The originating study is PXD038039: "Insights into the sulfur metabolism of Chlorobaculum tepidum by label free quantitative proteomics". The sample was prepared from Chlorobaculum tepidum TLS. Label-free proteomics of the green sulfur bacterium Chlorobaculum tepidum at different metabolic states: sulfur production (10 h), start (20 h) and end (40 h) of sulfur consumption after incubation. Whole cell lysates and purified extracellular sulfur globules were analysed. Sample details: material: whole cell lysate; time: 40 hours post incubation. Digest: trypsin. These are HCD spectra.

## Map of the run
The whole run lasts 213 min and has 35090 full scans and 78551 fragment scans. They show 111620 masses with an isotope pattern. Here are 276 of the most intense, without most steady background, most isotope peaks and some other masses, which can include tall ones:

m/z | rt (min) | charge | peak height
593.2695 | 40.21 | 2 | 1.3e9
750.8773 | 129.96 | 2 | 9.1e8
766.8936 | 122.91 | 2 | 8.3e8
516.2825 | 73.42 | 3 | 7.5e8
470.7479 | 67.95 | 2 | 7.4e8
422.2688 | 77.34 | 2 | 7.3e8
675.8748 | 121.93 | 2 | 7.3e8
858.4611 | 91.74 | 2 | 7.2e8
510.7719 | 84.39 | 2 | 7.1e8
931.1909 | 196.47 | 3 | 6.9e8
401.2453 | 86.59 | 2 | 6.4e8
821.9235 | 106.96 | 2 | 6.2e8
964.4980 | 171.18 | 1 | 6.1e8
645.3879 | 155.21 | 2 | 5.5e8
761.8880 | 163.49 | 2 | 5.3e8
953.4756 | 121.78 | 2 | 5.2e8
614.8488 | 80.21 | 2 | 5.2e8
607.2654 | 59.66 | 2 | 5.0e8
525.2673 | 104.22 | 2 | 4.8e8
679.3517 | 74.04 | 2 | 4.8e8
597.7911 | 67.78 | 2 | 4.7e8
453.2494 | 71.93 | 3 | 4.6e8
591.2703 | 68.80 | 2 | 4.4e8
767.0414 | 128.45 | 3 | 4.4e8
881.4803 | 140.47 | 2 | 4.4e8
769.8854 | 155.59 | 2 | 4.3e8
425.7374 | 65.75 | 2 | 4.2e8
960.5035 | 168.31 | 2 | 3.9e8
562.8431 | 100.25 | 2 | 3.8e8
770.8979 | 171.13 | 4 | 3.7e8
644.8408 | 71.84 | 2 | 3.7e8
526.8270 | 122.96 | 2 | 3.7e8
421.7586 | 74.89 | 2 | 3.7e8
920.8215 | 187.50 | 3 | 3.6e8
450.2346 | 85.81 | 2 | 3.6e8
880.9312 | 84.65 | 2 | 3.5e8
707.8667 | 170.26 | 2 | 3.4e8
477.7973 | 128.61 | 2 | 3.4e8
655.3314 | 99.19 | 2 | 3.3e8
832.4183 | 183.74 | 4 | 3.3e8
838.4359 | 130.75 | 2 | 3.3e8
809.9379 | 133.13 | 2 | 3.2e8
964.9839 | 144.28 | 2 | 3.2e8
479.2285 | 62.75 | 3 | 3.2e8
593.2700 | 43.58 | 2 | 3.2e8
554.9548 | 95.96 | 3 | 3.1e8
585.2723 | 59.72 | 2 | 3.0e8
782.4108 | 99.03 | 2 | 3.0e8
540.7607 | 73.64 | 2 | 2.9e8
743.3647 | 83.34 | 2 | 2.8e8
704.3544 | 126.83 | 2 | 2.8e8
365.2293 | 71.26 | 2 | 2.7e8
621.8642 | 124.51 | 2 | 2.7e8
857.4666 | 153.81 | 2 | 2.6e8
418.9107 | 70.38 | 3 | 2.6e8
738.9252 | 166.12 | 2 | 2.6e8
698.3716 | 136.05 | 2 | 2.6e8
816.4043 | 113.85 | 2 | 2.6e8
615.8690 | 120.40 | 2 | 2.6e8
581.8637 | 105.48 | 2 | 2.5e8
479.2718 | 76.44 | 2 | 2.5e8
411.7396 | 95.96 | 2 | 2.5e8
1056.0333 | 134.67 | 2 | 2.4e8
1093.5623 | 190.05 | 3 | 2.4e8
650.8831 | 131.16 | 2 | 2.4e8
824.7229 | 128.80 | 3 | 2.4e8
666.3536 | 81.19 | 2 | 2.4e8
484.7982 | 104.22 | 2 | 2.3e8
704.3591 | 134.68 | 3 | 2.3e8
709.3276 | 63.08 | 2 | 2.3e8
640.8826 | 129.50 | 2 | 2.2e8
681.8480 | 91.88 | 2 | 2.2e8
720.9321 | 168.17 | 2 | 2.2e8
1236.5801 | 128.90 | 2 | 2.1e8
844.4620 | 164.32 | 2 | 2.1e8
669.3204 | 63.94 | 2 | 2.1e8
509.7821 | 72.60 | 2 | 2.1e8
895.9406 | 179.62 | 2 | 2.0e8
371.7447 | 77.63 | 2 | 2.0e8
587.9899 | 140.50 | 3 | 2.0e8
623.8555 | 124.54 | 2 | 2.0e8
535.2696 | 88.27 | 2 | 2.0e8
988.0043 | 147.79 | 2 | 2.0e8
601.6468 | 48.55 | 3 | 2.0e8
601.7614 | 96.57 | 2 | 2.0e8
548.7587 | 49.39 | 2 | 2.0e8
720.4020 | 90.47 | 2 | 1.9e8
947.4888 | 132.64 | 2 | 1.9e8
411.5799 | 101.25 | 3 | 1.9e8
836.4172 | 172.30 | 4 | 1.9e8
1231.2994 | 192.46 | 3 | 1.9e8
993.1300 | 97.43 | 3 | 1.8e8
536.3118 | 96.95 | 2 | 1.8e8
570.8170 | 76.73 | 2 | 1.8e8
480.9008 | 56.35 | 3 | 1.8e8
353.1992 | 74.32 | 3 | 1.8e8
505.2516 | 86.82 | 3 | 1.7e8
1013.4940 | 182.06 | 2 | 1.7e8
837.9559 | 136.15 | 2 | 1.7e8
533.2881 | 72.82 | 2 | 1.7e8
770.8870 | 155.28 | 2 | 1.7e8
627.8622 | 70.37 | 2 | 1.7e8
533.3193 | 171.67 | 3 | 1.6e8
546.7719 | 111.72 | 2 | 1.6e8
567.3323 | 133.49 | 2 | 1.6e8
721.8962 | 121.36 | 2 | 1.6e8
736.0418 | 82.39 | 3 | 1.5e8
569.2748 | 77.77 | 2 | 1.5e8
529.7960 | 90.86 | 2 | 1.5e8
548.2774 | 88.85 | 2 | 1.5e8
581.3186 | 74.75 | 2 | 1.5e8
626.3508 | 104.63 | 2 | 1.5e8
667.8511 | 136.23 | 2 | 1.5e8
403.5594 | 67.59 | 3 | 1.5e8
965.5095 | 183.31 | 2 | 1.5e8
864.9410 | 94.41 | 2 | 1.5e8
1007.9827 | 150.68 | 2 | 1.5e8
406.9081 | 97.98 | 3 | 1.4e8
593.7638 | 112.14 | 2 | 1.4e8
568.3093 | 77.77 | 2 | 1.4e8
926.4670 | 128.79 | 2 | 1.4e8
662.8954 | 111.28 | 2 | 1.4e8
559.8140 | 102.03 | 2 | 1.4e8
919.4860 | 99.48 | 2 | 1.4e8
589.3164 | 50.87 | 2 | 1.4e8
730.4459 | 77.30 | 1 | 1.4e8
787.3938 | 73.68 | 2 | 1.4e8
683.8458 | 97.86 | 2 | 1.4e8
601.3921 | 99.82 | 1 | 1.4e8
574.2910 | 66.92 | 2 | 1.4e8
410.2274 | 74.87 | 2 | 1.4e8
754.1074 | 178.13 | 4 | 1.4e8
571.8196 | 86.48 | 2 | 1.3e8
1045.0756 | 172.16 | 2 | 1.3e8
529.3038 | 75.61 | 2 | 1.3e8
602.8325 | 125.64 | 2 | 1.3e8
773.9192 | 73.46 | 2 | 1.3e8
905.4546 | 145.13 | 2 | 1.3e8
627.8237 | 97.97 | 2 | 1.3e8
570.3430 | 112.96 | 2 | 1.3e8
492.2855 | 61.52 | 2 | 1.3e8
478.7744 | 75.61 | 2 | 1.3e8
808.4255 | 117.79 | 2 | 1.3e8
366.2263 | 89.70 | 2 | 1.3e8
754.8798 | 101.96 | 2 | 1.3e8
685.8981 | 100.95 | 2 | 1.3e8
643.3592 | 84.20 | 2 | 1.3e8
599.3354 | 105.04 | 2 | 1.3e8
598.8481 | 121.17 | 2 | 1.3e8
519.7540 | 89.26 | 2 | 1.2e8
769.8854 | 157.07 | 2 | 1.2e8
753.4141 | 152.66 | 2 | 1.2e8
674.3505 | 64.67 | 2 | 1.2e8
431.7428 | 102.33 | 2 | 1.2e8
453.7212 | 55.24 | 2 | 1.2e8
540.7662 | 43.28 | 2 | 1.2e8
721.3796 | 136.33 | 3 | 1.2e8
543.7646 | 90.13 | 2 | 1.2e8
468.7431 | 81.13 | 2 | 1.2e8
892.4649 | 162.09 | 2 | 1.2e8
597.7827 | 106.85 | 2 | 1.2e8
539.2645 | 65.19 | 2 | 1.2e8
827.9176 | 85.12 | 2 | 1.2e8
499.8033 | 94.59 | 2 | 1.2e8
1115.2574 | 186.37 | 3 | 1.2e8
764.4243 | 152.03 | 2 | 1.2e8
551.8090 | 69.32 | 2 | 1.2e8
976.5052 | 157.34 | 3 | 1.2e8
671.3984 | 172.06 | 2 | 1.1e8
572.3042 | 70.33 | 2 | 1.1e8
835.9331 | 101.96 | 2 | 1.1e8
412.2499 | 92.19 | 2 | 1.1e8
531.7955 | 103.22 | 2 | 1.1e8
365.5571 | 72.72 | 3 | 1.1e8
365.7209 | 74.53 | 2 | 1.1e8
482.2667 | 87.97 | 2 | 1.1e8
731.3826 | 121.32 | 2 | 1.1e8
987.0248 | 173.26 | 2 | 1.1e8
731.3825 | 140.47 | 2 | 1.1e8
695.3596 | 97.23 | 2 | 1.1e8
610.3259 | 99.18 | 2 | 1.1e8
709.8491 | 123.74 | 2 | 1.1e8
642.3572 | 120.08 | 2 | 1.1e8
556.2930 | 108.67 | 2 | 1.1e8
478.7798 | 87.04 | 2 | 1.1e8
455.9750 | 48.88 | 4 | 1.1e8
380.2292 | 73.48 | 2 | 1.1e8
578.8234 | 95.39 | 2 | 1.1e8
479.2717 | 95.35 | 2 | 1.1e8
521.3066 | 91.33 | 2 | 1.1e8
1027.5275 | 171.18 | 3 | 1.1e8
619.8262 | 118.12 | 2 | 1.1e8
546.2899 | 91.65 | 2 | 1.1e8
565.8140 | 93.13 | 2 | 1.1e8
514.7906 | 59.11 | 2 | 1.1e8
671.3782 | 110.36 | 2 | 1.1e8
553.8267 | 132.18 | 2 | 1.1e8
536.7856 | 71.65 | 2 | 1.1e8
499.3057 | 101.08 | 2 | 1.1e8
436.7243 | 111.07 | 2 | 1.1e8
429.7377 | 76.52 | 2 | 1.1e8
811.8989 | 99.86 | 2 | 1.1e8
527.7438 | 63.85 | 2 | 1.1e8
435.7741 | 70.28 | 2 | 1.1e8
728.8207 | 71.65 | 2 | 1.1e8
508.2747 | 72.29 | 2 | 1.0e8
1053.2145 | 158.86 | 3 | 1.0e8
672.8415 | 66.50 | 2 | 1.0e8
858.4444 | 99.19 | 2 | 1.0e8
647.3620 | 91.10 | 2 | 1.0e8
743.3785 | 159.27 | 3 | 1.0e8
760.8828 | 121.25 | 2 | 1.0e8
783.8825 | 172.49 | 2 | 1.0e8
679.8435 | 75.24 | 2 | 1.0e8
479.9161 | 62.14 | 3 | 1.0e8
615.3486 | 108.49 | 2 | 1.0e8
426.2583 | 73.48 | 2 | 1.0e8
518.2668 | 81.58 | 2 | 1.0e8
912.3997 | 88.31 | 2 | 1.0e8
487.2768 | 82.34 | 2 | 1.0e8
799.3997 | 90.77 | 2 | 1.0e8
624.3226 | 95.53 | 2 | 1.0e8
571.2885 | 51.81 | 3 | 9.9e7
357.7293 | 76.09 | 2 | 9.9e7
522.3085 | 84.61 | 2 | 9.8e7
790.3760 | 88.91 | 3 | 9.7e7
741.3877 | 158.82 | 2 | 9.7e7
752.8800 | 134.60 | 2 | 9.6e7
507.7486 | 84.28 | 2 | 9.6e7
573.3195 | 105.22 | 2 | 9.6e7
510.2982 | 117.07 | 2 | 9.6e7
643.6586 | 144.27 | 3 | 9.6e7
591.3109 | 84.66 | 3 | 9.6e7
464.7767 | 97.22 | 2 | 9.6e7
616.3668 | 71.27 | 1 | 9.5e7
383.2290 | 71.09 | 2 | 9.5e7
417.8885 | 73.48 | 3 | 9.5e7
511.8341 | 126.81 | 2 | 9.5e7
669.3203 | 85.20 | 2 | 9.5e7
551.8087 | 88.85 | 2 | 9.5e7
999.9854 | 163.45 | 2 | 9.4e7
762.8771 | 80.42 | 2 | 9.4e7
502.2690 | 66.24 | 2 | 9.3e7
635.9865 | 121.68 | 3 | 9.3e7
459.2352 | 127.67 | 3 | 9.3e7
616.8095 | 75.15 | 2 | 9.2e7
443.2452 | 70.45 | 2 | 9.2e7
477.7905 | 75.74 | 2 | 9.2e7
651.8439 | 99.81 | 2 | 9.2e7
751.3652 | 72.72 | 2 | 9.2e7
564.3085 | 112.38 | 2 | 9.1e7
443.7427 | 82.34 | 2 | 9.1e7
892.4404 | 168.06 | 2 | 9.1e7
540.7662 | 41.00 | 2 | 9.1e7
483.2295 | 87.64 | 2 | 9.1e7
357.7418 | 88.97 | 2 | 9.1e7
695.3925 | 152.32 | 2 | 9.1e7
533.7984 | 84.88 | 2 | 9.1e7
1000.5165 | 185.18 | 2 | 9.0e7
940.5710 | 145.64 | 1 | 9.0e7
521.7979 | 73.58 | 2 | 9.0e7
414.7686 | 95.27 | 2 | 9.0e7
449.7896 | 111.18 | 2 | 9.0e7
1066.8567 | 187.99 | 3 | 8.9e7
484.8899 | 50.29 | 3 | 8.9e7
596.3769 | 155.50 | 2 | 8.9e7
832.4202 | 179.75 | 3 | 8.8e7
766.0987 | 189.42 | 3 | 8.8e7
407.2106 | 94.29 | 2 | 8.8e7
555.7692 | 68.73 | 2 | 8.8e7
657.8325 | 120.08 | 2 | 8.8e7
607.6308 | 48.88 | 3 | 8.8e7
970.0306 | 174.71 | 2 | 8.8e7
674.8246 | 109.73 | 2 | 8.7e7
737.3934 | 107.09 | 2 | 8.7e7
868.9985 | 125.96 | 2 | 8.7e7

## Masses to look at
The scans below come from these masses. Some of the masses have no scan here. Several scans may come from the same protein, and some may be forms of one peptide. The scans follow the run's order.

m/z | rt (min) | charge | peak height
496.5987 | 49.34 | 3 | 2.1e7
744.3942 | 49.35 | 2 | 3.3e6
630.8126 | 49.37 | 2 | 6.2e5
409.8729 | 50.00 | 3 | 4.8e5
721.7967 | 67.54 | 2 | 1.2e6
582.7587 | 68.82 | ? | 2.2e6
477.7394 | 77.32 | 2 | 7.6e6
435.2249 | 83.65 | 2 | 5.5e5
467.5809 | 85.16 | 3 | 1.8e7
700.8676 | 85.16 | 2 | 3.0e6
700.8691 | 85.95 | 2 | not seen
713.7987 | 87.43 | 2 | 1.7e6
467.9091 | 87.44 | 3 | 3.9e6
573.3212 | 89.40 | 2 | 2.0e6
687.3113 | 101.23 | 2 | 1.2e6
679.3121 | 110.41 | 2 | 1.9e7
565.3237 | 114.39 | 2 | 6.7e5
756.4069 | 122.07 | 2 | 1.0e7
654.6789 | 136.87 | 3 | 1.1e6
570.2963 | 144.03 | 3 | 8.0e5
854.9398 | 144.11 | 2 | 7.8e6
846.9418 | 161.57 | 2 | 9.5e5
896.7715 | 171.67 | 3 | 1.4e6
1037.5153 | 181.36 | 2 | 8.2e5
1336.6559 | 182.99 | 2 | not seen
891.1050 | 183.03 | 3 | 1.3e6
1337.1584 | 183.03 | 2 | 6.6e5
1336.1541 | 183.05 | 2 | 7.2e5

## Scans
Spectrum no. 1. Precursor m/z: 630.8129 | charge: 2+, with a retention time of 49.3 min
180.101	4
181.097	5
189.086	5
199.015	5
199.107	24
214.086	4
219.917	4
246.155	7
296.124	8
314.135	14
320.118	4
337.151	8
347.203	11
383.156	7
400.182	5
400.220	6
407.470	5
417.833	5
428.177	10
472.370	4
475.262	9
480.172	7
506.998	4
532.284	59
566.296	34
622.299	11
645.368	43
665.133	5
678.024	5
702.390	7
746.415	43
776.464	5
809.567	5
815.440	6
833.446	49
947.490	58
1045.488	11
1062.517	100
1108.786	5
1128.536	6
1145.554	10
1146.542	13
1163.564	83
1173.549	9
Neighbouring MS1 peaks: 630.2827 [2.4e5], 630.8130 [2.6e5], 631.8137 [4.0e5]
Possible sequences: {"PTDNSTLGQTAR": "near certain"}
From: Glutamate synthase [NADPH] large chain (gltB, Q8KFC6)
Annotation: 181.097 = b_2-H2O; 189.086 = internal-ST; 199.107 = b_2; 246.155 = y_2; 296.124 = b_3-H2O; 314.135 = b_3; 347.203 = y_3; 400.182 = a_4; 400.220 = internal-TLGQ; 428.177 = b_4; 475.262 = y_4; 532.284 = y_5; 622.299 = prec-NH3²⁺; 645.368 = y_6; 746.415 = y_7; 815.440 = y_8-H2O; 833.446 = y_8; 947.490 = y_9; 1045.488 = y_10-NH3; 1062.517 = y_10; 1145.554 = y_11-H2O; 1146.542 = y_11-NH3; 1163.564 = y_11

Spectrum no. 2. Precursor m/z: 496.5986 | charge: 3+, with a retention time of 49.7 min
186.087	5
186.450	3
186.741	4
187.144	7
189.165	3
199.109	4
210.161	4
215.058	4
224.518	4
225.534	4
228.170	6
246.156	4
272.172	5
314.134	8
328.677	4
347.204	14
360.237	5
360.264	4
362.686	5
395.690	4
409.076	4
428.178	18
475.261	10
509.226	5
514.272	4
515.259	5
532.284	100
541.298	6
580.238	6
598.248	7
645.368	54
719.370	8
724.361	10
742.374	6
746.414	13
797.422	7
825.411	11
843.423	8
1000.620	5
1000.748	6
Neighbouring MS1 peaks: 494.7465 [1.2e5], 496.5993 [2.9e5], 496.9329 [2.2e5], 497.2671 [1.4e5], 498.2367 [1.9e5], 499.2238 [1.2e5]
Against scan 1, this peptide measures about 227.16 Da heavier. The two peak together, so the shorter may have broken off the longer in the ion source. Shared peaks include scan 1's y_2, y_3, y_4, y_5, y_6 and y_7. Shifted by that mass: that scan's b_3 to 541.298 (b_5 here).
Possible sequences: {"KVPTDNSTLGQTAR": "near certain"}
From: Glutamate synthase [NADPH] large chain (gltB, Q8KFC6)
Annotation: 186.087 = internal-GQ; 199.109 = internal-PT; 210.161 = b_2-H2O; 228.170 = b_2; 246.156 = y_2; 314.134 = internal-PTD; 347.204 = y_3; 362.686 = b_7-H2O²⁺; 428.178 = internal-PTDN; 475.261 = y_4; 514.272 = y_5-H2O; 515.259 = y_5-NH3; 532.284 = y_5; 541.298 = b_5; 645.368 = y_6; 724.361 = b_7-H2O; 742.374 = b_7; 746.414 = y_7; 825.411 = b_8-H2O; 843.423 = b_8

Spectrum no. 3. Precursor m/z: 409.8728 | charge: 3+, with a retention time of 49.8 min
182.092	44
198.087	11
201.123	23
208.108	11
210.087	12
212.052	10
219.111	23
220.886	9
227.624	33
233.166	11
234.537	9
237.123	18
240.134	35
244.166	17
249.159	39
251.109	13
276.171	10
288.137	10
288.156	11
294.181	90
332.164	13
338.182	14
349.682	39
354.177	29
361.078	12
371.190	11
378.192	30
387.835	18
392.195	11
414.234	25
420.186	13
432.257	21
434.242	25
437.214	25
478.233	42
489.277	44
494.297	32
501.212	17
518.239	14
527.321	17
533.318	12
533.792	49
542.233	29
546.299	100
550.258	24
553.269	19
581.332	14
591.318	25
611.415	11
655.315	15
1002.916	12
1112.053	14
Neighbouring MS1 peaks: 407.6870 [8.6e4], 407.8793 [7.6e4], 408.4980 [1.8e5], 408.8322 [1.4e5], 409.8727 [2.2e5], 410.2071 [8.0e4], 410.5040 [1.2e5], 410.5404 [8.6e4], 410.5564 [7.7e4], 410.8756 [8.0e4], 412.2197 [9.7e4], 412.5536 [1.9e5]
Possible sequences: {"EKNM[Oxidation]QSSIFK": "very likely"}
From: Glutamate synthase [NADPH] large chain (gltB, Q8KFC6)
Annotation: 240.134 = b_2-H2O; 251.109 = b_4-H2O²⁺; 276.171 = y_2-H2O; 294.181 = y_2; 354.177 = b_3-H2O; 494.297 = y_4; 501.212 = b_4-H2O; 581.332 = y_5

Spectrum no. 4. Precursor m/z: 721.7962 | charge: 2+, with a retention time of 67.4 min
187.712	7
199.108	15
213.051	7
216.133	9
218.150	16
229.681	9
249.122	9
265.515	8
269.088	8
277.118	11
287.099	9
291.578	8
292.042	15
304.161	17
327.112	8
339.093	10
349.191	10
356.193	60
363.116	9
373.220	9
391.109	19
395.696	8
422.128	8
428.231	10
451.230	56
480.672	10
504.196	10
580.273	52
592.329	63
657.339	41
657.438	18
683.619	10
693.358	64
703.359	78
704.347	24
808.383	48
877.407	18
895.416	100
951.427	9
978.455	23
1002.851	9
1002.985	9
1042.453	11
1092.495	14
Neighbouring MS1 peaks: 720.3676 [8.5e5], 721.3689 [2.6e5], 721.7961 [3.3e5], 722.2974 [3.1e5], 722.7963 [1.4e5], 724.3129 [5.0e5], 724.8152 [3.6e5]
Possible sequences: {"GNDNM[Oxidation]SDLEFER": "near certain"}
From: Glutamate synthase [NADPH] large chain (gltB, Q8KFC6)
Annotation: 249.122 = internal-EF-CO; 269.088 = b_3-H2O; 277.118 = internal-EF; 287.099 = b_3; 304.161 = y_2; 451.230 = y_3; 580.273 = y_4; 693.358 = y_5; 808.383 = y_6; 877.407 = y_7-H2O; 895.416 = y_7; 978.455 = y_8-CH4SO; 1042.453 = y_8; 1092.495 = y_9-CH4SO

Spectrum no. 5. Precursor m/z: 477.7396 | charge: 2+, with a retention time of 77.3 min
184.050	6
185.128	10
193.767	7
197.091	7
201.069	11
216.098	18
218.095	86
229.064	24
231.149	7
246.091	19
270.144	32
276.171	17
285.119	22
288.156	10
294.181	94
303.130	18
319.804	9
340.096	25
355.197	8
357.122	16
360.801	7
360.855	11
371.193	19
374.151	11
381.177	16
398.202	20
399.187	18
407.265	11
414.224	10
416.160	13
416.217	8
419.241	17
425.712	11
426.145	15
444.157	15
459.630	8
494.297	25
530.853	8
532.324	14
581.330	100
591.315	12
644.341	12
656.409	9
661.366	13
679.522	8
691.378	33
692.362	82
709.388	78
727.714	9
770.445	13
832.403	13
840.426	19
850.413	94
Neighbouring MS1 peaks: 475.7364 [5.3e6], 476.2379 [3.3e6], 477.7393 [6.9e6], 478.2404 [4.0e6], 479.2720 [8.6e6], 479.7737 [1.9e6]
Against scan 3, the neutral mass is about 273.13 Da lighter. The peaks in common include scan 3's y_2, y_4 and y_5.
Possible sequences: {"NMQSSIFK": "near certain"}
From: Glutamate synthase [NADPH] large chain (gltB, Q8KFC6)
Annotation: 216.098 = internal-QS; 218.095 = a_2; 229.064 = b_2-NH3; 246.091 = b_2; 270.144 = internal-SSI-H2O; 276.171 = y_2-H2O; 285.119 = internal-QSS-H2O; 288.156 = internal-SSI; 294.181 = y_2; 303.130 = internal-QSS; 355.197 = y_6²⁺; 357.122 = b_3-NH3; 374.151 = b_3; 407.265 = y_3; 416.217 = internal-QSSI; 444.157 = b_4-NH3; 494.297 = y_4; 581.330 = y_5; 691.378 = y_6-H2O; 692.362 = y_6-NH3; 709.388 = y_6; 840.426 = y_7

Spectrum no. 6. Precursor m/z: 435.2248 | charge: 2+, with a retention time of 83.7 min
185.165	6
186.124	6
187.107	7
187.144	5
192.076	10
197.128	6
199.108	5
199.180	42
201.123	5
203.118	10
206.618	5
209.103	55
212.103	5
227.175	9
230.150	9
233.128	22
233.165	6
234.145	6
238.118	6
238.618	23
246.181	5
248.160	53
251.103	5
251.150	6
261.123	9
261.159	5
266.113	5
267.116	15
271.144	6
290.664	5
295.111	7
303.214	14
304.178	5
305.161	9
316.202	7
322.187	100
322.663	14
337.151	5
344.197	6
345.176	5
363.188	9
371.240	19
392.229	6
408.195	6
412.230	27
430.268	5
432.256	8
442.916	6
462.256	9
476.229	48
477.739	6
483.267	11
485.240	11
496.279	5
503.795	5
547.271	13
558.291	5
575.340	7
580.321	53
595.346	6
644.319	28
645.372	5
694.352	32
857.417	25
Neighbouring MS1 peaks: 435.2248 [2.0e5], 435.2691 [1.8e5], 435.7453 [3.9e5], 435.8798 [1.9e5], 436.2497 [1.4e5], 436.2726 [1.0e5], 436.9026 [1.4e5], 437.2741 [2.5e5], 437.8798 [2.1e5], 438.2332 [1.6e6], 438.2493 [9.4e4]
Possible sequences: {"M[Oxidation]FLVDTK": "very likely"}
From: Glutamate synthase [NADPH] large chain (gltB, Q8KFC6)
Annotation: 230.150 = y_2-H2O; 248.160 = y_2; 267.116 = a_2; 295.111 = b_2; 344.197 = b_3-CH4SO; 345.176 = y_3-H2O; 363.188 = y_3; 408.195 = b_3; 462.256 = y_4; 558.291 = b_5-CH4SO; 575.340 = y_5

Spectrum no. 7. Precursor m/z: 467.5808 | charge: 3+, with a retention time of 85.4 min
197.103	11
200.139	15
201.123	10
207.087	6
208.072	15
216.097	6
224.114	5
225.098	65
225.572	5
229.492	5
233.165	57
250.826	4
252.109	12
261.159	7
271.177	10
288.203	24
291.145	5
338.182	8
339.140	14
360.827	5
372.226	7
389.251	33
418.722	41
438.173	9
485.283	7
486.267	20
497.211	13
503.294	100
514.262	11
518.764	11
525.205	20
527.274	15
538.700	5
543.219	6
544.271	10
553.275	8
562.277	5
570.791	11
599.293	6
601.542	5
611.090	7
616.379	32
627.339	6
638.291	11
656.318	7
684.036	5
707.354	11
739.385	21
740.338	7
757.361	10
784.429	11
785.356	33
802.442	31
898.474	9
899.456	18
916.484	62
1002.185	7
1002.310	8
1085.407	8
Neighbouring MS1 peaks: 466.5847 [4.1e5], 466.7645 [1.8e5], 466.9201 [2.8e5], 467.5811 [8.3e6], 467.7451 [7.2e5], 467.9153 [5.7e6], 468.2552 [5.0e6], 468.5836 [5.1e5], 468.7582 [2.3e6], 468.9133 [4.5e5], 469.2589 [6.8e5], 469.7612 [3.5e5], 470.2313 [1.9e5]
Possible sequences: {"FLSHNGEINTLR": "near certain"}
From: Glutamate synthase [NADPH] large chain (gltB, Q8KFC6)
Annotation: 197.103 = internal-SH-CO; 201.123 = internal-LS; 207.087 = internal-SH-H2O; 216.097 = internal-NT; 224.114 = internal-HN-CO; 225.098 = internal-SH; 233.165 = a_2; 252.109 = internal-HN; 261.159 = b_2; 271.177 = y_2-NH3; 288.203 = y_2; 291.145 = b_5-H2O²⁺; 338.182 = internal-LSH; 339.140 = internal-SHN; 372.226 = y_3-NH3; 389.251 = y_3; 438.173 = internal-HNGE; 485.283 = y_4-H2O; 486.267 = y_4-NH3; 503.294 = y_4; 518.764 = y_9-NH3²⁺; 527.274 = y_9²⁺; 562.277 = y_10-NH3²⁺; 570.791 = y_10²⁺; 599.293 = b_5; 616.379 = y_5; 627.339 = y_11²⁺; 656.318 = b_6; 757.361 = a_7; 784.429 = y_7-H2O; 785.356 = b_7; 802.442 = y_7; 898.474 = y_8-H2O; 899.456 = y_8-NH3; 916.484 = y_8

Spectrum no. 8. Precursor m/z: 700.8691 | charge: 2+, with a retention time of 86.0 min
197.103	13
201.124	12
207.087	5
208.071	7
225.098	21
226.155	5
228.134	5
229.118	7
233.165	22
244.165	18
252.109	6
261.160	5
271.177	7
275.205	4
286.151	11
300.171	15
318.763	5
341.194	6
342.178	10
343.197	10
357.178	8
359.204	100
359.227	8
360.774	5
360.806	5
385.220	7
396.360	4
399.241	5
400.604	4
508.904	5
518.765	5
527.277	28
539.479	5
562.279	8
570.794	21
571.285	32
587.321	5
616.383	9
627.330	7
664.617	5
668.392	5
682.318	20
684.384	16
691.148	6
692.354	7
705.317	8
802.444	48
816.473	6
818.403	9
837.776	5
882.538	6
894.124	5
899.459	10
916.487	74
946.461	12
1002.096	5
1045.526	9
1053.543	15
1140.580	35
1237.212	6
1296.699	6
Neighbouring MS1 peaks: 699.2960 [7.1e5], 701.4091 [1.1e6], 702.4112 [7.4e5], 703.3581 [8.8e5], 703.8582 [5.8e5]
The same neutral mass as scan 7, at another charge. Shared peaks include that scan's b_2, y_5, y_7, y_8, y_9²⁺, y_10²⁺ and y_11²⁺.
Possible sequences: {"FLSHNGEINTLR": "near certain"}
From: Glutamate synthase [NADPH] large chain (gltB, Q8KFC6)
Annotation: 233.165 = a_2; 261.160 = b_2; 271.177 = y_2-NH3; 357.178 = internal-EIN; 518.765 = y_9-NH3²⁺; 527.277 = y_9²⁺; 562.279 = y_10-NH3²⁺; 570.794 = y_10²⁺; 616.383 = y_5; 627.330 = y_11²⁺; 692.354 = prec-NH3²⁺; 802.444 = y_7; 899.459 = y_8-NH3; 916.487 = y_8; 1053.543 = y_9; 1140.580 = y_10

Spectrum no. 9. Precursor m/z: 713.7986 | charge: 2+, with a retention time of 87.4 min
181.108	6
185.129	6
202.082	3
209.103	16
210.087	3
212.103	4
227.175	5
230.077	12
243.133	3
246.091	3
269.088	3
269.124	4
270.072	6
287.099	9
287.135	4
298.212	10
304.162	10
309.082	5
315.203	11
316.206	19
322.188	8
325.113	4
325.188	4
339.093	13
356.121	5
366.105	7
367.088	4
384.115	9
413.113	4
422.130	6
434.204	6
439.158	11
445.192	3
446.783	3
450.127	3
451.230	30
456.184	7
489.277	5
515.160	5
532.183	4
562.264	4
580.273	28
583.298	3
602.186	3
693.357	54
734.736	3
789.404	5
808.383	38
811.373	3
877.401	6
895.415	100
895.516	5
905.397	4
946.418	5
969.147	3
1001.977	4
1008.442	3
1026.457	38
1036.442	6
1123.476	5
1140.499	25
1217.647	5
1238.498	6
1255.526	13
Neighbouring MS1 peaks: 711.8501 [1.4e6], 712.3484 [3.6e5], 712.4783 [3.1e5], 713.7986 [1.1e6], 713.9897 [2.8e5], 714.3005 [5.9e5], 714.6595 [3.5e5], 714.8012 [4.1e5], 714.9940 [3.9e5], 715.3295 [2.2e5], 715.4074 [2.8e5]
Compared with scan 4, this peptide measures about 16.00 Da lighter. Recurring here: scan 4's b_3, y_2, y_3, y_4, y_5, y_6 and y_7. Shifted by that mass: scan 4's y_8 to 1026.457.
Possible sequences: {"GNDNMSDLEFER": "near certain"}
From: Glutamate synthase [NADPH] large chain (gltB, Q8KFC6)
Annotation: 202.082 = internal-ND-CO; 230.077 = internal-ND; 243.133 = internal-LE; 246.091 = internal-NM; 269.088 = b_3-H2O; 270.072 = b_3-NH3; 287.099 = b_3; 287.135 = y_2-NH3; 304.162 = y_2; 384.115 = b_4-NH3; 434.204 = y_3-NH3; 445.192 = internal-SDLE; 451.230 = y_3; 515.160 = b_5-NH3; 532.183 = b_5; 562.264 = y_4-H2O; 580.273 = y_4; 602.186 = b_6-NH3; 693.357 = y_5; 808.383 = y_6; 877.401 = y_7-H2O; 895.415 = y_7; 1008.442 = y_8-H2O; 1026.457 = y_8; 1123.476 = y_9-NH3; 1140.499 = y_9; 1238.498 = y_10-NH3; 1255.526 = y_10

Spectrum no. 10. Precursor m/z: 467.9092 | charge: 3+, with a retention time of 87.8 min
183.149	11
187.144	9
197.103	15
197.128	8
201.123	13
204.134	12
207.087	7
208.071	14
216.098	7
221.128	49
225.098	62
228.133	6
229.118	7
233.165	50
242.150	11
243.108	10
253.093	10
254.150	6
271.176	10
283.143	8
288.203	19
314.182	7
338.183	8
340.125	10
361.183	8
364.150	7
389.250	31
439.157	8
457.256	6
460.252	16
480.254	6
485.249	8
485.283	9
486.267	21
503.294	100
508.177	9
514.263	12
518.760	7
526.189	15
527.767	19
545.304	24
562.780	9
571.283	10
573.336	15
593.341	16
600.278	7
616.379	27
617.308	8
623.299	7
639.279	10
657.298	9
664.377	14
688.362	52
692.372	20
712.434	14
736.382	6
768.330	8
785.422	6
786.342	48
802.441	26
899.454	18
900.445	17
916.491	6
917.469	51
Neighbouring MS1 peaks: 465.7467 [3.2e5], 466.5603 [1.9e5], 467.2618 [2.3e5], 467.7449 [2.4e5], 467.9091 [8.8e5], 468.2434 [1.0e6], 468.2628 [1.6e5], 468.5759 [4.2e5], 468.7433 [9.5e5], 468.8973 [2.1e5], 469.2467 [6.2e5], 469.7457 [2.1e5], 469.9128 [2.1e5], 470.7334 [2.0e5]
Compared with scan 8, the neutral mass is about 0.98 Da heavier. The peaks in common include scan 8's y_5 and y_7. Shifted by that mass, divided by the ion's charge: scan 8's y_8 to 917.469, y_9²⁺ to 527.767, y_10²⁺ to 571.283.
Possible sequences: {"FLSHN[Deamidated]GEINTLR": "near certain"}
From: Glutamate synthase [NADPH] large chain (gltB, Q8KFC6)
Annotation: 197.103 = internal-SH-CO; 201.123 = internal-LS; 207.087 = internal-SH-H2O; 216.098 = internal-NT; 225.098 = internal-SH; 228.133 = internal-IN; 233.165 = a_2; 253.093 = internal-HN[Deamidated]; 271.176 = y_2-NH3; 288.203 = y_2; 338.183 = internal-LSH; 340.125 = internal-SHN[Deamidated]; 389.250 = y_3; 439.157 = internal-HN[Deamidated]GE; 457.256 = a_4; 485.249 = b_4; 485.283 = y_4-H2O; 486.267 = y_4-NH3; 503.294 = y_4; 518.760 = y_9-H2O²⁺; 527.767 = y_9²⁺; 571.283 = y_10²⁺; 600.278 = b_5; 616.379 = y_5; 657.298 = b_6; 768.330 = b_7-H2O; 785.422 = y_7-NH3; 786.342 = b_7; 802.441 = y_7; 899.454 = y_8-H2O; 900.445 = y_8-NH3; 917.469 = y_8

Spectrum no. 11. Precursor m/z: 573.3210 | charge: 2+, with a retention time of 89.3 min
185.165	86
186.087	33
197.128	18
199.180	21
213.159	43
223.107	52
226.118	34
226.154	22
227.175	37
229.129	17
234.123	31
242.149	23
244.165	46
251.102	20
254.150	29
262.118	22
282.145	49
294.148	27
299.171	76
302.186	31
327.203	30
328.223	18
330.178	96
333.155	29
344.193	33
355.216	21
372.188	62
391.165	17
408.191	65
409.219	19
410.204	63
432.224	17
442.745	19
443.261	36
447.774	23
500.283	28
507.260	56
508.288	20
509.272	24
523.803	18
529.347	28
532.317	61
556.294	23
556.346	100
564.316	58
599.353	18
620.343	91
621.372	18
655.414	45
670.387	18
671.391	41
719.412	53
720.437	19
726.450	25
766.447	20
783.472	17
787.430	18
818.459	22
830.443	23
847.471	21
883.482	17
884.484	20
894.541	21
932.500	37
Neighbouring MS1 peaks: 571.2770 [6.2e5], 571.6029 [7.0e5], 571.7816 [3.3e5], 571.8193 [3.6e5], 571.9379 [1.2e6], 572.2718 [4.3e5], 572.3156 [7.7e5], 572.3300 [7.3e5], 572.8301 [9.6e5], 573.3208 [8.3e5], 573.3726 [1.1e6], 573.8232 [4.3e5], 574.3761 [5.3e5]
Possible sequences: {"QGLQVLVNM[Oxidation]K": "near certain"}
From: Glutamate synthase [NADPH] large chain (gltB, Q8KFC6)
Annotation: 186.087 = b_2; 282.145 = b_3-NH3; 294.148 = y_2; 299.171 = b_3; 344.193 = y_3-CH4SO; 391.165 = y_3-NH3; 408.191 = y_3; 409.219 = b_4-H2O; 410.204 = b_4-NH3; 443.261 = y_4-CH4SO; 507.260 = y_4; 508.288 = b_5-H2O; 509.272 = b_5-NH3; 556.346 = y_5-CH4SO; 564.316 = prec-H2O²⁺; 620.343 = y_5; 621.372 = b_6-H2O; 655.414 = y_6-CH4SO; 719.412 = y_6; 720.437 = b_7-H2O; 783.472 = y_7-CH4SO; 830.443 = y_7-NH3; 847.471 = y_7
Probable second peptide in the scan: LVNFAVKPQQ, charge 2, m/z 572.33; its peaks: 213.159 = b_2; 327.203 = b_3; 372.188 = y_3; 500.283 = y_4; 599.353 = y_5; 670.387 = y_6

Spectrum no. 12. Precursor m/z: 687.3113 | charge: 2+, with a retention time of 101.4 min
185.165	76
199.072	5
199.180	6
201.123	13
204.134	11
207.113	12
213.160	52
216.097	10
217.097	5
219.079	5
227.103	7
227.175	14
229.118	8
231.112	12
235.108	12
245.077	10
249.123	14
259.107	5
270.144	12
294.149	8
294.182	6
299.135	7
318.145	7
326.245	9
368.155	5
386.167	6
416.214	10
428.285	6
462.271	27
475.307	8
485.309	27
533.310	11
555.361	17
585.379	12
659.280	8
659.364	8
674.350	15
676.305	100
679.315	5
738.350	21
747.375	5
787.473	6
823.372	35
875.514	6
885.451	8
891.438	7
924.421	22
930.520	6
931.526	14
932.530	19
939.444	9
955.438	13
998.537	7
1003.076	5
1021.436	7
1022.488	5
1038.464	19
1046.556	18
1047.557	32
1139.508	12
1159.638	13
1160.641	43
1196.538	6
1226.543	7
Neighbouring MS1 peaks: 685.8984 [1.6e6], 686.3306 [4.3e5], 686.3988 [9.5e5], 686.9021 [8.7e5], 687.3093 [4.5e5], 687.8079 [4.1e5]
Possible sequences: {"FSTNTFPSW[Oxidation]DR": "likely"}
From: Glutamate synthase [NADPH] large chain (gltB, Q8KFC6), if the peptide is right
Annotation: 207.113 = a_2; 217.097 = b_2-H2O; 235.108 = b_2; 318.145 = b_3-H2O; 659.280 = y_5-NH3; 676.305 = y_5; 823.372 = y_6; 924.421 = y_7; 1021.436 = y_8-NH3; 1038.464 = y_8; 1139.508 = y_9; 1226.543 = y_10

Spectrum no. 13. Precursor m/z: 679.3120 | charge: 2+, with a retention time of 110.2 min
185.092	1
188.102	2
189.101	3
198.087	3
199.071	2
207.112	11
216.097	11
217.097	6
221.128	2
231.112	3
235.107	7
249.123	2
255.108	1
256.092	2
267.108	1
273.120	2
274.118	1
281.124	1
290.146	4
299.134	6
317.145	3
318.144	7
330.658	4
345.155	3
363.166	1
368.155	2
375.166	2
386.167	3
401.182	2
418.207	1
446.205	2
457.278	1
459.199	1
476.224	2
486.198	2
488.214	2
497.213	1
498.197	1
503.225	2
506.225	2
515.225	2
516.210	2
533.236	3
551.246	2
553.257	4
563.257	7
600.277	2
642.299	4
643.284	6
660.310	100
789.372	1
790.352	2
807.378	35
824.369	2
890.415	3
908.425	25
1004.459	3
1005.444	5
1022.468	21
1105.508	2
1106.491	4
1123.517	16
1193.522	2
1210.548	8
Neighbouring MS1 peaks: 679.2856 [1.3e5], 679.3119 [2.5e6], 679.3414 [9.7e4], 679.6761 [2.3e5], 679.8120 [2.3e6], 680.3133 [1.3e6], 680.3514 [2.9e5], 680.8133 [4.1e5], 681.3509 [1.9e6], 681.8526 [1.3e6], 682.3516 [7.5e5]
Possible sequences: {"FSTNTFPSWDR": "near certain"}
From: Glutamate synthase [NADPH] large chain (gltB, Q8KFC6)
Annotation: 185.092 = internal-PS; 188.102 = internal-TN-CO; 198.087 = internal-TN-H2O; 207.112 = a_2; 216.097 = internal-TN; 217.097 = b_2-H2O; 221.128 = internal-TF-CO; 231.112 = internal-TF-H2O; 235.107 = b_2; 249.123 = internal-TF; 273.120 = y_2-NH3; 274.118 = internal-SW; 290.146 = y_2; 299.134 = internal-TNT-H2O; 317.145 = internal-TNT; 318.144 = b_3-H2O; 330.658 = y_5²⁺; 345.155 = internal-NTF-H2O; 363.166 = internal-NTF; 446.205 = y_7-NH3²⁺; 459.199 = y_3-NH3; 476.224 = y_3; 486.198 = internal-PSWD; 503.225 = y_8-NH3²⁺; 533.236 = b_5-H2O; 551.246 = b_5; 553.257 = y_9-H2O²⁺; 563.257 = y_4; 642.299 = y_5-H2O; 643.284 = y_5-NH3; 660.310 = y_5; 789.372 = y_6-H2O; 790.352 = y_6-NH3; 807.378 = y_6; 890.415 = y_7-H2O; 908.425 = y_7; 1004.459 = y_8-H2O; 1005.444 = y_8-NH3; 1022.468 = y_8; 1105.508 = y_9-H2O; 1106.491 = y_9-NH3; 1123.517 = y_9; 1193.522 = y_10-NH3; 1210.548 = y_10

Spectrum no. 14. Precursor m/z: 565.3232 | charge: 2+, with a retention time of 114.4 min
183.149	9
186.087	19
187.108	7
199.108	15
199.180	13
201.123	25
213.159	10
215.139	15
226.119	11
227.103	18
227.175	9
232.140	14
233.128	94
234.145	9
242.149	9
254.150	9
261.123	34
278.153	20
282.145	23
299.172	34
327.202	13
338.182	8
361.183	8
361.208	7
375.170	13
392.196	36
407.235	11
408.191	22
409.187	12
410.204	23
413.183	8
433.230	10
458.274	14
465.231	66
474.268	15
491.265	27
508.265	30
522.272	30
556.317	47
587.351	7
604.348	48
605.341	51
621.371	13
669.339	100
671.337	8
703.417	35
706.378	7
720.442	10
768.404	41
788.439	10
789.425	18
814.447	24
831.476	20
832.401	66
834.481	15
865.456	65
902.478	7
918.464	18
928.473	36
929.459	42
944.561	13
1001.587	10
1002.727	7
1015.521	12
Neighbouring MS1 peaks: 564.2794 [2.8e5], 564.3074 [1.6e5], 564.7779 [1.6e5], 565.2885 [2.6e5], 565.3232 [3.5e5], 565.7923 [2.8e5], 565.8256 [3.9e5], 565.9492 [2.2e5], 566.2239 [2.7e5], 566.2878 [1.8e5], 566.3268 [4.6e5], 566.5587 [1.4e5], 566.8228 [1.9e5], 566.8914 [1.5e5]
Relative to scan 11, this peptide measures about 16.00 Da lighter. Recurring here: scan 11's b_2 and b_3. Moved by the same mass: scan 11's y_2 to 278.153, y_3 to 392.196, y_4 to 491.265, y_5 to 604.348, y_6 to 703.417.
Possible sequences: {"QGLQVLVNMK": "near certain"}
From: Glutamate synthase [NADPH] large chain (gltB, Q8KFC6)
Annotation: 186.087 = b_2; 261.123 = y_2-NH3; 278.153 = y_2; 282.145 = b_3-NH3; 299.172 = b_3; 327.202 = internal-LVN; 375.170 = y_3-NH3; 392.196 = y_3; 410.204 = b_4-NH3; 491.265 = y_4; 556.317 = prec-H2O²⁺; 604.348 = y_5; 621.371 = b_6-H2O; 703.417 = y_6; 720.442 = b_7-H2O; 814.447 = y_7-NH3; 831.476 = y_7; 834.481 = b_8-H2O; 944.561 = y_8; 1001.587 = y_9
Probable second peptide in the scan: SLPYFIM[Oxidation]SR, charge 2, m/z 565.29; its peaks: 201.123 = b_2; 409.187 = y_3; 522.272 = y_4; 669.339 = y_5; 832.401 = y_6; 929.459 = y_7

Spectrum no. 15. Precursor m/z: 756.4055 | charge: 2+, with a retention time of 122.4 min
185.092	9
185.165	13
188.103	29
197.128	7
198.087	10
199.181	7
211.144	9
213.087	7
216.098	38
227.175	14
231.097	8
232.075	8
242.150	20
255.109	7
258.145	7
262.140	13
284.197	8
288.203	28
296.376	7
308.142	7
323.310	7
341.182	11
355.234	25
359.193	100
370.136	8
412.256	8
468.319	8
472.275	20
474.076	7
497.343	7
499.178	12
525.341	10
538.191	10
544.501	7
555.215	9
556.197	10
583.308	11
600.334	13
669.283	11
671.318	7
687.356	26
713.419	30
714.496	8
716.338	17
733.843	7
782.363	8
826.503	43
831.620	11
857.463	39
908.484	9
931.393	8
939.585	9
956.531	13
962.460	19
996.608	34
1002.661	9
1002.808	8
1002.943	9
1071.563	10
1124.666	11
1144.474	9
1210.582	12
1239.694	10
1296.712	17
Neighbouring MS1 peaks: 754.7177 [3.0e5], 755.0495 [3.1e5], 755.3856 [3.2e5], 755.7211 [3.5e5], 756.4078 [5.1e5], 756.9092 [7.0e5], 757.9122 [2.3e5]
Possible sequences: {"NTGDGAGILIQIPDK": "near certain"}
From: Glutamate synthase [NADPH] large chain (gltB, Q8KFC6)
Annotation: 185.092 = internal-PD-CO; 188.103 = a_2; 198.087 = b_2-H2O; 199.181 = internal-IL-CO; 211.144 = internal-IP; 213.087 = internal-PD; 216.098 = b_2; 227.175 = internal-IL; 242.150 = internal-IQ; 255.109 = b_3-H2O; 262.140 = y_2; 284.197 = internal-GIL; 341.182 = y_3-H2O; 355.234 = internal-LIQ; 359.193 = y_3; 370.136 = b_4-H2O; 468.319 = internal-ILIQ; 472.275 = y_4; 499.178 = b_6-NH3; 555.215 = b_7-H2O; 556.197 = b_7-NH3; 583.308 = y_5-NH3; 600.334 = y_5; 669.283 = b_8-NH3; 713.419 = y_6; 782.363 = b_9-NH3; 826.503 = y_7; 939.585 = y_8; 996.608 = y_9; 1124.666 = y_11; 1239.694 = y_12; 1296.712 = y_13

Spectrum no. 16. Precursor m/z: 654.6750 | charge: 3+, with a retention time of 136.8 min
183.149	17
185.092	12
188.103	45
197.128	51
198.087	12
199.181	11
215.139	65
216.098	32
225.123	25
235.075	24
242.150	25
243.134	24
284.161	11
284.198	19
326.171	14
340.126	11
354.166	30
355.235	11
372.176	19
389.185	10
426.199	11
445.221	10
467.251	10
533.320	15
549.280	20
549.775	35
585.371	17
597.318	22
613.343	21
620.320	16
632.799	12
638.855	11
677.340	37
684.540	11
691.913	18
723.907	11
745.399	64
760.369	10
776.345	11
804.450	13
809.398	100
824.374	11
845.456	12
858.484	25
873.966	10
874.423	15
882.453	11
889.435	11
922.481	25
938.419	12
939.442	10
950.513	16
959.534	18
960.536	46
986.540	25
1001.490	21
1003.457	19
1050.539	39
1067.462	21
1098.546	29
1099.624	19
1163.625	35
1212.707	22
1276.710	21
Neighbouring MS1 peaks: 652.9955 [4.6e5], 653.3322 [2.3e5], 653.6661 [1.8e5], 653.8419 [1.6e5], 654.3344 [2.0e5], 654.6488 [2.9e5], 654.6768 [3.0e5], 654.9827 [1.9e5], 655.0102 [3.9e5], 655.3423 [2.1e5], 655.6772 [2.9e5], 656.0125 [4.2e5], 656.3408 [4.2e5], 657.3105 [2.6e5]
Against scan 15, the neutral mass is about 450.21 Da heavier. The peaks in common include scan 15's b_2. Shifted by that mass: that scan's y_3 to 809.398 (y_6 here), y_4 to 922.481 (y_7 here), y_5 to 1050.539 (y_8 here), y_6 to 1163.625 (y_9 here), y_7 to 1276.710 (y_10 here).
Possible sequences: {"NTGDGAGILIQIPDKFM[Oxidation]R": "near certain"}
From: Glutamate synthase [NADPH] large chain (gltB, Q8KFC6)
Annotation: 188.103 = a_2; 198.087 = b_2-H2O; 216.098 = b_2; 242.150 = internal-AGI; 284.198 = internal-GIL; 326.171 = internal-IPD; 355.235 = internal-LIQ; 533.320 = y_4-CH4SO; 597.318 = y_4; 638.855 = y_10²⁺; 691.913 = y_12-CH4SO²⁺; 723.907 = y_12²⁺; 745.399 = y_6-CH4SO; 809.398 = y_6; 845.456 = y_15²⁺; 858.484 = y_7-CH4SO; 873.966 = y_16²⁺; 922.481 = y_7; 986.540 = y_8-CH4SO; 1050.539 = y_8; 1099.624 = y_9-CH4SO; 1163.625 = y_9; 1212.707 = y_10-CH4SO; 1276.710 = y_10

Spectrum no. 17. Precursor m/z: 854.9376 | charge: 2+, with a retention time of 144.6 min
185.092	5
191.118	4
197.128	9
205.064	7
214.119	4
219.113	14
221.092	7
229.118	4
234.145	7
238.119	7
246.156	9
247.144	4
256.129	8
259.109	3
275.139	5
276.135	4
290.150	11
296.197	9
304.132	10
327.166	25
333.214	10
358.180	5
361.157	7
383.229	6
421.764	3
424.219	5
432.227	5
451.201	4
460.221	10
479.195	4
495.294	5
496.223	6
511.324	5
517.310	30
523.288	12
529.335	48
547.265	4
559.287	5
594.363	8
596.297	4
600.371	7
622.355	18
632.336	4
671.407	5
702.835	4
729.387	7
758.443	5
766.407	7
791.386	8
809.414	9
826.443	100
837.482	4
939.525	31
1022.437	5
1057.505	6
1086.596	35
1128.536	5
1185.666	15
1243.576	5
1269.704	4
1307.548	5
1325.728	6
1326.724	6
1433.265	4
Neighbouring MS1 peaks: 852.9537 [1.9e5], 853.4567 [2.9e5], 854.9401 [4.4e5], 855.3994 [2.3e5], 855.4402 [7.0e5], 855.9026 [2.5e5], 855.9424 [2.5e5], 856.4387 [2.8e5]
Possible sequences: {"YGVGM[Oxidation]VFLPPDLTQR": "near certain"}
From: Glutamate synthase [NADPH] large chain (gltB, Q8KFC6)
Annotation: 214.119 = internal-GVG; 221.092 = b_2; 304.132 = internal-VGM[Oxidation]; 361.157 = internal-GVGM[Oxidation]; 451.201 = internal-GM[Oxidation]VF; 460.221 = b_5-CH4SO; 517.310 = y_4; 559.287 = b_6-CH4SO; 632.336 = y_5; 729.387 = y_6; 809.414 = y_7-NH3; 826.443 = y_7; 939.525 = y_8; 1086.596 = y_9; 1185.666 = y_10; 1325.728 = y_12-CH4SO; 1326.724 = y_12-CH4SO isotope

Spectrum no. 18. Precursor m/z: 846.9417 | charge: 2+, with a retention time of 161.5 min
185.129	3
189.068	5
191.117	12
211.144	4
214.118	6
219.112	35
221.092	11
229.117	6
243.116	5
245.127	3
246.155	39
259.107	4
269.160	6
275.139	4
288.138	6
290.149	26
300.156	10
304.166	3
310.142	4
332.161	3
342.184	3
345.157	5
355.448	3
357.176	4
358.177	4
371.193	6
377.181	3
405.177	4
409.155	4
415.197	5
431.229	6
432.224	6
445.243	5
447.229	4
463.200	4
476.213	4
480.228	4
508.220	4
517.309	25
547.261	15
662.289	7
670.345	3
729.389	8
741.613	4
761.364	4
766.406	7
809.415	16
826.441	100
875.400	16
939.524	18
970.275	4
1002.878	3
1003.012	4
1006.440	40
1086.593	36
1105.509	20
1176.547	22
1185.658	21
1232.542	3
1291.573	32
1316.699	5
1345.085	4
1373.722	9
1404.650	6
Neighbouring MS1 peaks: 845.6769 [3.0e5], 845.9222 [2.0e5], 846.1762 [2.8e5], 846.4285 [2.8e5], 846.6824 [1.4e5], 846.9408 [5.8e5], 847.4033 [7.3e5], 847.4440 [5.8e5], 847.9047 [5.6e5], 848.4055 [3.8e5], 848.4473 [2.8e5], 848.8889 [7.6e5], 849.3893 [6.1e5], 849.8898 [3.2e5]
Against scan 17, this peptide measures about 15.99 Da lighter. Recurring here: scan 17's b_2, y_4, y_6, y_7, y_8, y_9 and y_10.
Possible sequences: {"YGVGMVFLPPDLTQR": "near certain"}
From: Glutamate synthase [NADPH] large chain (gltB, Q8KFC6)
Annotation: 214.118 = internal-GVG; 221.092 = b_2; 288.138 = internal-VGM; 310.142 = internal-PPD; 345.157 = internal-GVGM; 377.181 = b_4; 480.228 = a_5; 508.220 = b_5; 517.309 = y_4; 729.389 = y_6; 809.415 = y_7-NH3; 826.441 = y_7; 939.524 = y_8; 1086.593 = y_9; 1185.658 = y_10; 1316.699 = y_11; 1373.722 = y_12
Probable second peptide in the scan: FAALDAVMNVDWDAR, charge 2, m/z 847.40; its peaks: 219.112 = b_2; 246.155 = y_2; 290.149 = b_3; 547.261 = y_4; 662.289 = y_5; 875.400 = y_7; 1006.440 = y_8; 1105.509 = y_9; 1176.547 = y_10; 1291.573 = y_11; 1404.650 = y_12

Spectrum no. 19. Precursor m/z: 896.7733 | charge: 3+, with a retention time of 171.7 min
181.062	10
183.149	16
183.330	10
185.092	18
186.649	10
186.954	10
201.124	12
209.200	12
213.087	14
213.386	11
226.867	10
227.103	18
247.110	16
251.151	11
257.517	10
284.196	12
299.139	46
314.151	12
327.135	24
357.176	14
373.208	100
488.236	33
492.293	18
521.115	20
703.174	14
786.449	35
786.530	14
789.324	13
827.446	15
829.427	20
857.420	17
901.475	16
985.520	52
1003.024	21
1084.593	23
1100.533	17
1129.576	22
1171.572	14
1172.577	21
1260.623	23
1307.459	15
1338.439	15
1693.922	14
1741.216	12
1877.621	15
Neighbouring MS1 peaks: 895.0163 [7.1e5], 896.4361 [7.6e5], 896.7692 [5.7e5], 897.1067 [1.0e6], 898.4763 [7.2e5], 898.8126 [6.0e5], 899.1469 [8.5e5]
Possible sequences: {"YYITSDDLVVM[Oxidation]ASEVGVLDIDPEK selected as M+1": "very likely"}
From: Glutamate synthase [NADPH] large chain (gltB, Q8KFC6)
Annotation: 299.139 = a_2; 327.135 = b_2; 373.208 = y_3; 488.236 = y_4; 829.427 = y_7; 985.520 = y_9; 1084.593 = y_10; 1172.577 = y_22-NH3²⁺

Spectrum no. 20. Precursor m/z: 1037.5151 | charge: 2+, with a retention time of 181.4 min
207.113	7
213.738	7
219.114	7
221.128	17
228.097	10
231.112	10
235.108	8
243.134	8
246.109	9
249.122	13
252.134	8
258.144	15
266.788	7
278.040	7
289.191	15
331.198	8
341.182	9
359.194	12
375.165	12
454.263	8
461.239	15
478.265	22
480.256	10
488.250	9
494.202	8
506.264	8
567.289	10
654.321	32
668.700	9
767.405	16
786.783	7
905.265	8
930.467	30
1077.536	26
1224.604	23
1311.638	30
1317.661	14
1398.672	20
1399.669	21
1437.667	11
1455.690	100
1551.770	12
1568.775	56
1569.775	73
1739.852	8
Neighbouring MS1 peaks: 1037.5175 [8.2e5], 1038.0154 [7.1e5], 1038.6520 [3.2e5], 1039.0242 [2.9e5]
Possible sequences: {"FTSGLLGSSFFYISSFSAR": "near certain"}
From: Glutamate synthase [NADPH] large chain (gltB, Q8KFC6)
Annotation: 207.113 = internal-SF-CO; 221.128 = a_2; 228.097 = internal-TSG-H2O; 231.112 = b_2-H2O; 235.108 = internal-SF; 246.109 = internal-TSG; 249.122 = b_2; 258.144 = internal-SGL; 359.194 = internal-TSGL; 375.165 = b_4-H2O; 478.265 = a_5; 480.256 = y_4; 488.250 = b_5-H2O; 506.264 = b_5; 567.289 = y_5; 654.321 = y_6; 767.405 = y_7; 930.467 = y_8; 1077.536 = y_9; 1224.604 = y_10; 1311.638 = y_11; 1398.672 = y_12; 1399.669 = y_12 isotope; 1437.667 = y_13-H2O; 1455.690 = y_13; 1568.775 = y_14; 1569.775 = y_14 isotope

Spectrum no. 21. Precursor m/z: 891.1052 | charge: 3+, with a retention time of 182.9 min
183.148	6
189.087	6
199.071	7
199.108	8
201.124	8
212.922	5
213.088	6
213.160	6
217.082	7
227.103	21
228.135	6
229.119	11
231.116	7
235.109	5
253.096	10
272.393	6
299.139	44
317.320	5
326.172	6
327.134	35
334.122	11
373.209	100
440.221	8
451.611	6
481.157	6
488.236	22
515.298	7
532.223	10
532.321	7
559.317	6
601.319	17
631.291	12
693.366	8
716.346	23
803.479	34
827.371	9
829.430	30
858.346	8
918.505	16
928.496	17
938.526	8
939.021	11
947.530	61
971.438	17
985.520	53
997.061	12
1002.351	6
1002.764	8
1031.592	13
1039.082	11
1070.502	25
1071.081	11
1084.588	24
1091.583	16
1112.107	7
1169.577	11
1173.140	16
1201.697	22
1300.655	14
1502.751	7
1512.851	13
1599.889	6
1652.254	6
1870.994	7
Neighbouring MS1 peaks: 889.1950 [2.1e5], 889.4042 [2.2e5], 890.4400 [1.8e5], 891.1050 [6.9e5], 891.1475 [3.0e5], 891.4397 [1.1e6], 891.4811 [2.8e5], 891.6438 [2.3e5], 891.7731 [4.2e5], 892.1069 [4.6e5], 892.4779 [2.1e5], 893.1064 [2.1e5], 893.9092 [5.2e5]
Possible sequences: {"YYITSDDLVVMASEVGVLDIDPEK": "near certain"}
From: Glutamate synthase [NADPH] large chain (gltB, Q8KFC6)
Annotation: 189.087 = internal-TS; 199.071 = internal-SE-H2O; 199.108 = internal-PE-CO; 201.124 = internal-DL-CO; 213.088 = internal-DP; 213.160 = internal-LV; 217.082 = internal-SE; 227.103 = internal-PE; 229.119 = internal-DL; 231.116 = internal-VM; 299.139 = a_2; 326.172 = internal-IDP; 327.134 = b_2; 373.209 = y_3; 440.221 = b_3; 488.236 = y_4; 601.319 = y_5; 716.346 = y_6; 829.430 = y_7; 858.346 = b_7; 928.496 = y_8; 971.438 = b_8; 985.520 = y_9; 1070.502 = b_9; 1084.588 = y_10; 1169.577 = b_10; 1300.655 = y_12; 1502.751 = y_14
Probable second peptide in the scan: VVWM[Oxidation]M[Oxidation]VPAGRPVDAVIDGLTPFLR, charge 3, m/z 891.14; its peaks: 532.321 = y_4; 803.479 = y_7; 918.505 = y_8; 1031.592 = y_9; 1201.697 = y_11; 1512.851 = y_14

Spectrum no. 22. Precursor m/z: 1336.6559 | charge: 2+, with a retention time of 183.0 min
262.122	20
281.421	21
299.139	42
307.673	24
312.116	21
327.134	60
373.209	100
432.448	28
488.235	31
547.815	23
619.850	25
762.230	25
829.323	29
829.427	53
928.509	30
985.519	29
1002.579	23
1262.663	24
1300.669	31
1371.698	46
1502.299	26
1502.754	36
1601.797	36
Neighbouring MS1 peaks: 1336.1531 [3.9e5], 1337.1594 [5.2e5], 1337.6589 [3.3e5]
Possible sequences: {"YYITSDDLVVMASEVGVLDIDPEK selected as M+1": "very likely"}
From: Glutamate synthase [NADPH] large chain (gltB, Q8KFC6)
Annotation: 299.139 = a_2; 327.134 = b_2; 373.209 = y_3; 488.235 = y_4; 829.427 = y_7; 928.509 = y_8; 985.519 = y_9; 1300.669 = y_12; 1371.698 = y_13; 1502.754 = y_14; 1601.797 = y_15

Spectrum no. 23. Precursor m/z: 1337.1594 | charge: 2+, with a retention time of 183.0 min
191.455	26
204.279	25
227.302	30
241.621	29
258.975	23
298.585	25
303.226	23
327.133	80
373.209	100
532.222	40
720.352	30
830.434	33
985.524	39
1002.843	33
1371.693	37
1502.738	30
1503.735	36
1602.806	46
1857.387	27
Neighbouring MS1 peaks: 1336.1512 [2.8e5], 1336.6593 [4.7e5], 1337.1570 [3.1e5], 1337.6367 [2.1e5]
Possible sequences: {"YYITSDDLVVMASEVGVLDIDPEK selected as M+2": "toss-up"}
From: Glutamate synthase [NADPH] large chain (gltB, Q8KFC6), if the peptide is right
Annotation: 327.133 = b_2; 373.209 = y_3; 985.524 = y_9; 1371.693 = y_13; 1502.738 = y_14; 1503.735 = y_14 isotope

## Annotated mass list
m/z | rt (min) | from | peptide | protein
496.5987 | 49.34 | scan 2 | KVPTDNSTLGQTAR | gltB
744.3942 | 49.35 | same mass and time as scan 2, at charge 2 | KVPTDNSTLGQTAR | gltB
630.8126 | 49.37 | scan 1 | PTDNSTLGQTAR | gltB
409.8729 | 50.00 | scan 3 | EKNM[Oxidation]QSSIFK | gltB
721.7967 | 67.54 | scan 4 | GNDNM[Oxidation]SDLEFER | gltB
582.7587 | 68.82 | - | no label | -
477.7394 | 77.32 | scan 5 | NMQSSIFK | gltB
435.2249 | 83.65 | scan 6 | M[Oxidation]FLVDTK | gltB
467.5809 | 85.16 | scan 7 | FLSHNGEINTLR | gltB
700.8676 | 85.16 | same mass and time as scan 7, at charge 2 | FLSHNGEINTLR | gltB
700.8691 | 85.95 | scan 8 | FLSHNGEINTLR | gltB
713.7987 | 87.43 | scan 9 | GNDNMSDLEFER | gltB
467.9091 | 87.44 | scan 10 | FLSHN[Deamidated]GEINTLR | gltB
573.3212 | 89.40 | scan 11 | QGLQVLVNM[Oxidation]K | gltB
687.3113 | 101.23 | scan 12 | FSTNTFPSW[Oxidation]DR (uncertain) | gltB, if the peptide is right
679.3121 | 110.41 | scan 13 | FSTNTFPSWDR | gltB
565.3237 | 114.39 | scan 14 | QGLQVLVNMK | gltB
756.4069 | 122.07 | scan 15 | NTGDGAGILIQIPDK | gltB
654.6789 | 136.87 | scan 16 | NTGDGAGILIQIPDKFM[Oxidation]R | gltB
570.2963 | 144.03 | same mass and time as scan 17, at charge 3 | YGVGM[Oxidation]VFLPPDLTQR | gltB
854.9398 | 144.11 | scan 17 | YGVGM[Oxidation]VFLPPDLTQR | gltB
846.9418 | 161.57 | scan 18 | YGVGMVFLPPDLTQR | gltB
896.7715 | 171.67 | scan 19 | YYITSDDLVVM[Oxidation]ASEVGVLDIDPEK selected as M+1 | gltB
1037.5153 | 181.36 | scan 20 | FTSGLLGSSFFYISSFSAR | gltB
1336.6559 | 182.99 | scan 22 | YYITSDDLVVMASEVGVLDIDPEK selected as M+1 | gltB
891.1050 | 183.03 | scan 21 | YYITSDDLVVMASEVGVLDIDPEK | gltB
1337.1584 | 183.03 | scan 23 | YYITSDDLVVMASEVGVLDIDPEK selected as M+2 (uncertain) | gltB, if the peptide is right
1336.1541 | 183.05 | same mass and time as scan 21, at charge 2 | YYITSDDLVVMASEVGVLDIDPEK | gltB

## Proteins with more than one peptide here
- Scans 1, 2, 3, 4, 5, 6, 7, 8, 9, 10, 11, 13, 14, 15, 16, 17, 18, 19, 20, 21 and 22: 14 peptides of Glutamate synthase [NADPH] large chain (gltB, Q8KFC6). These scans cover residues 42-51, 61-78, 94-108, 131-144, 158-169, 184-202, 238-248, 254-265, 275-284, 382-405 and 417-423 of its 1538 residues. Scans 12 and 23 may belong here too.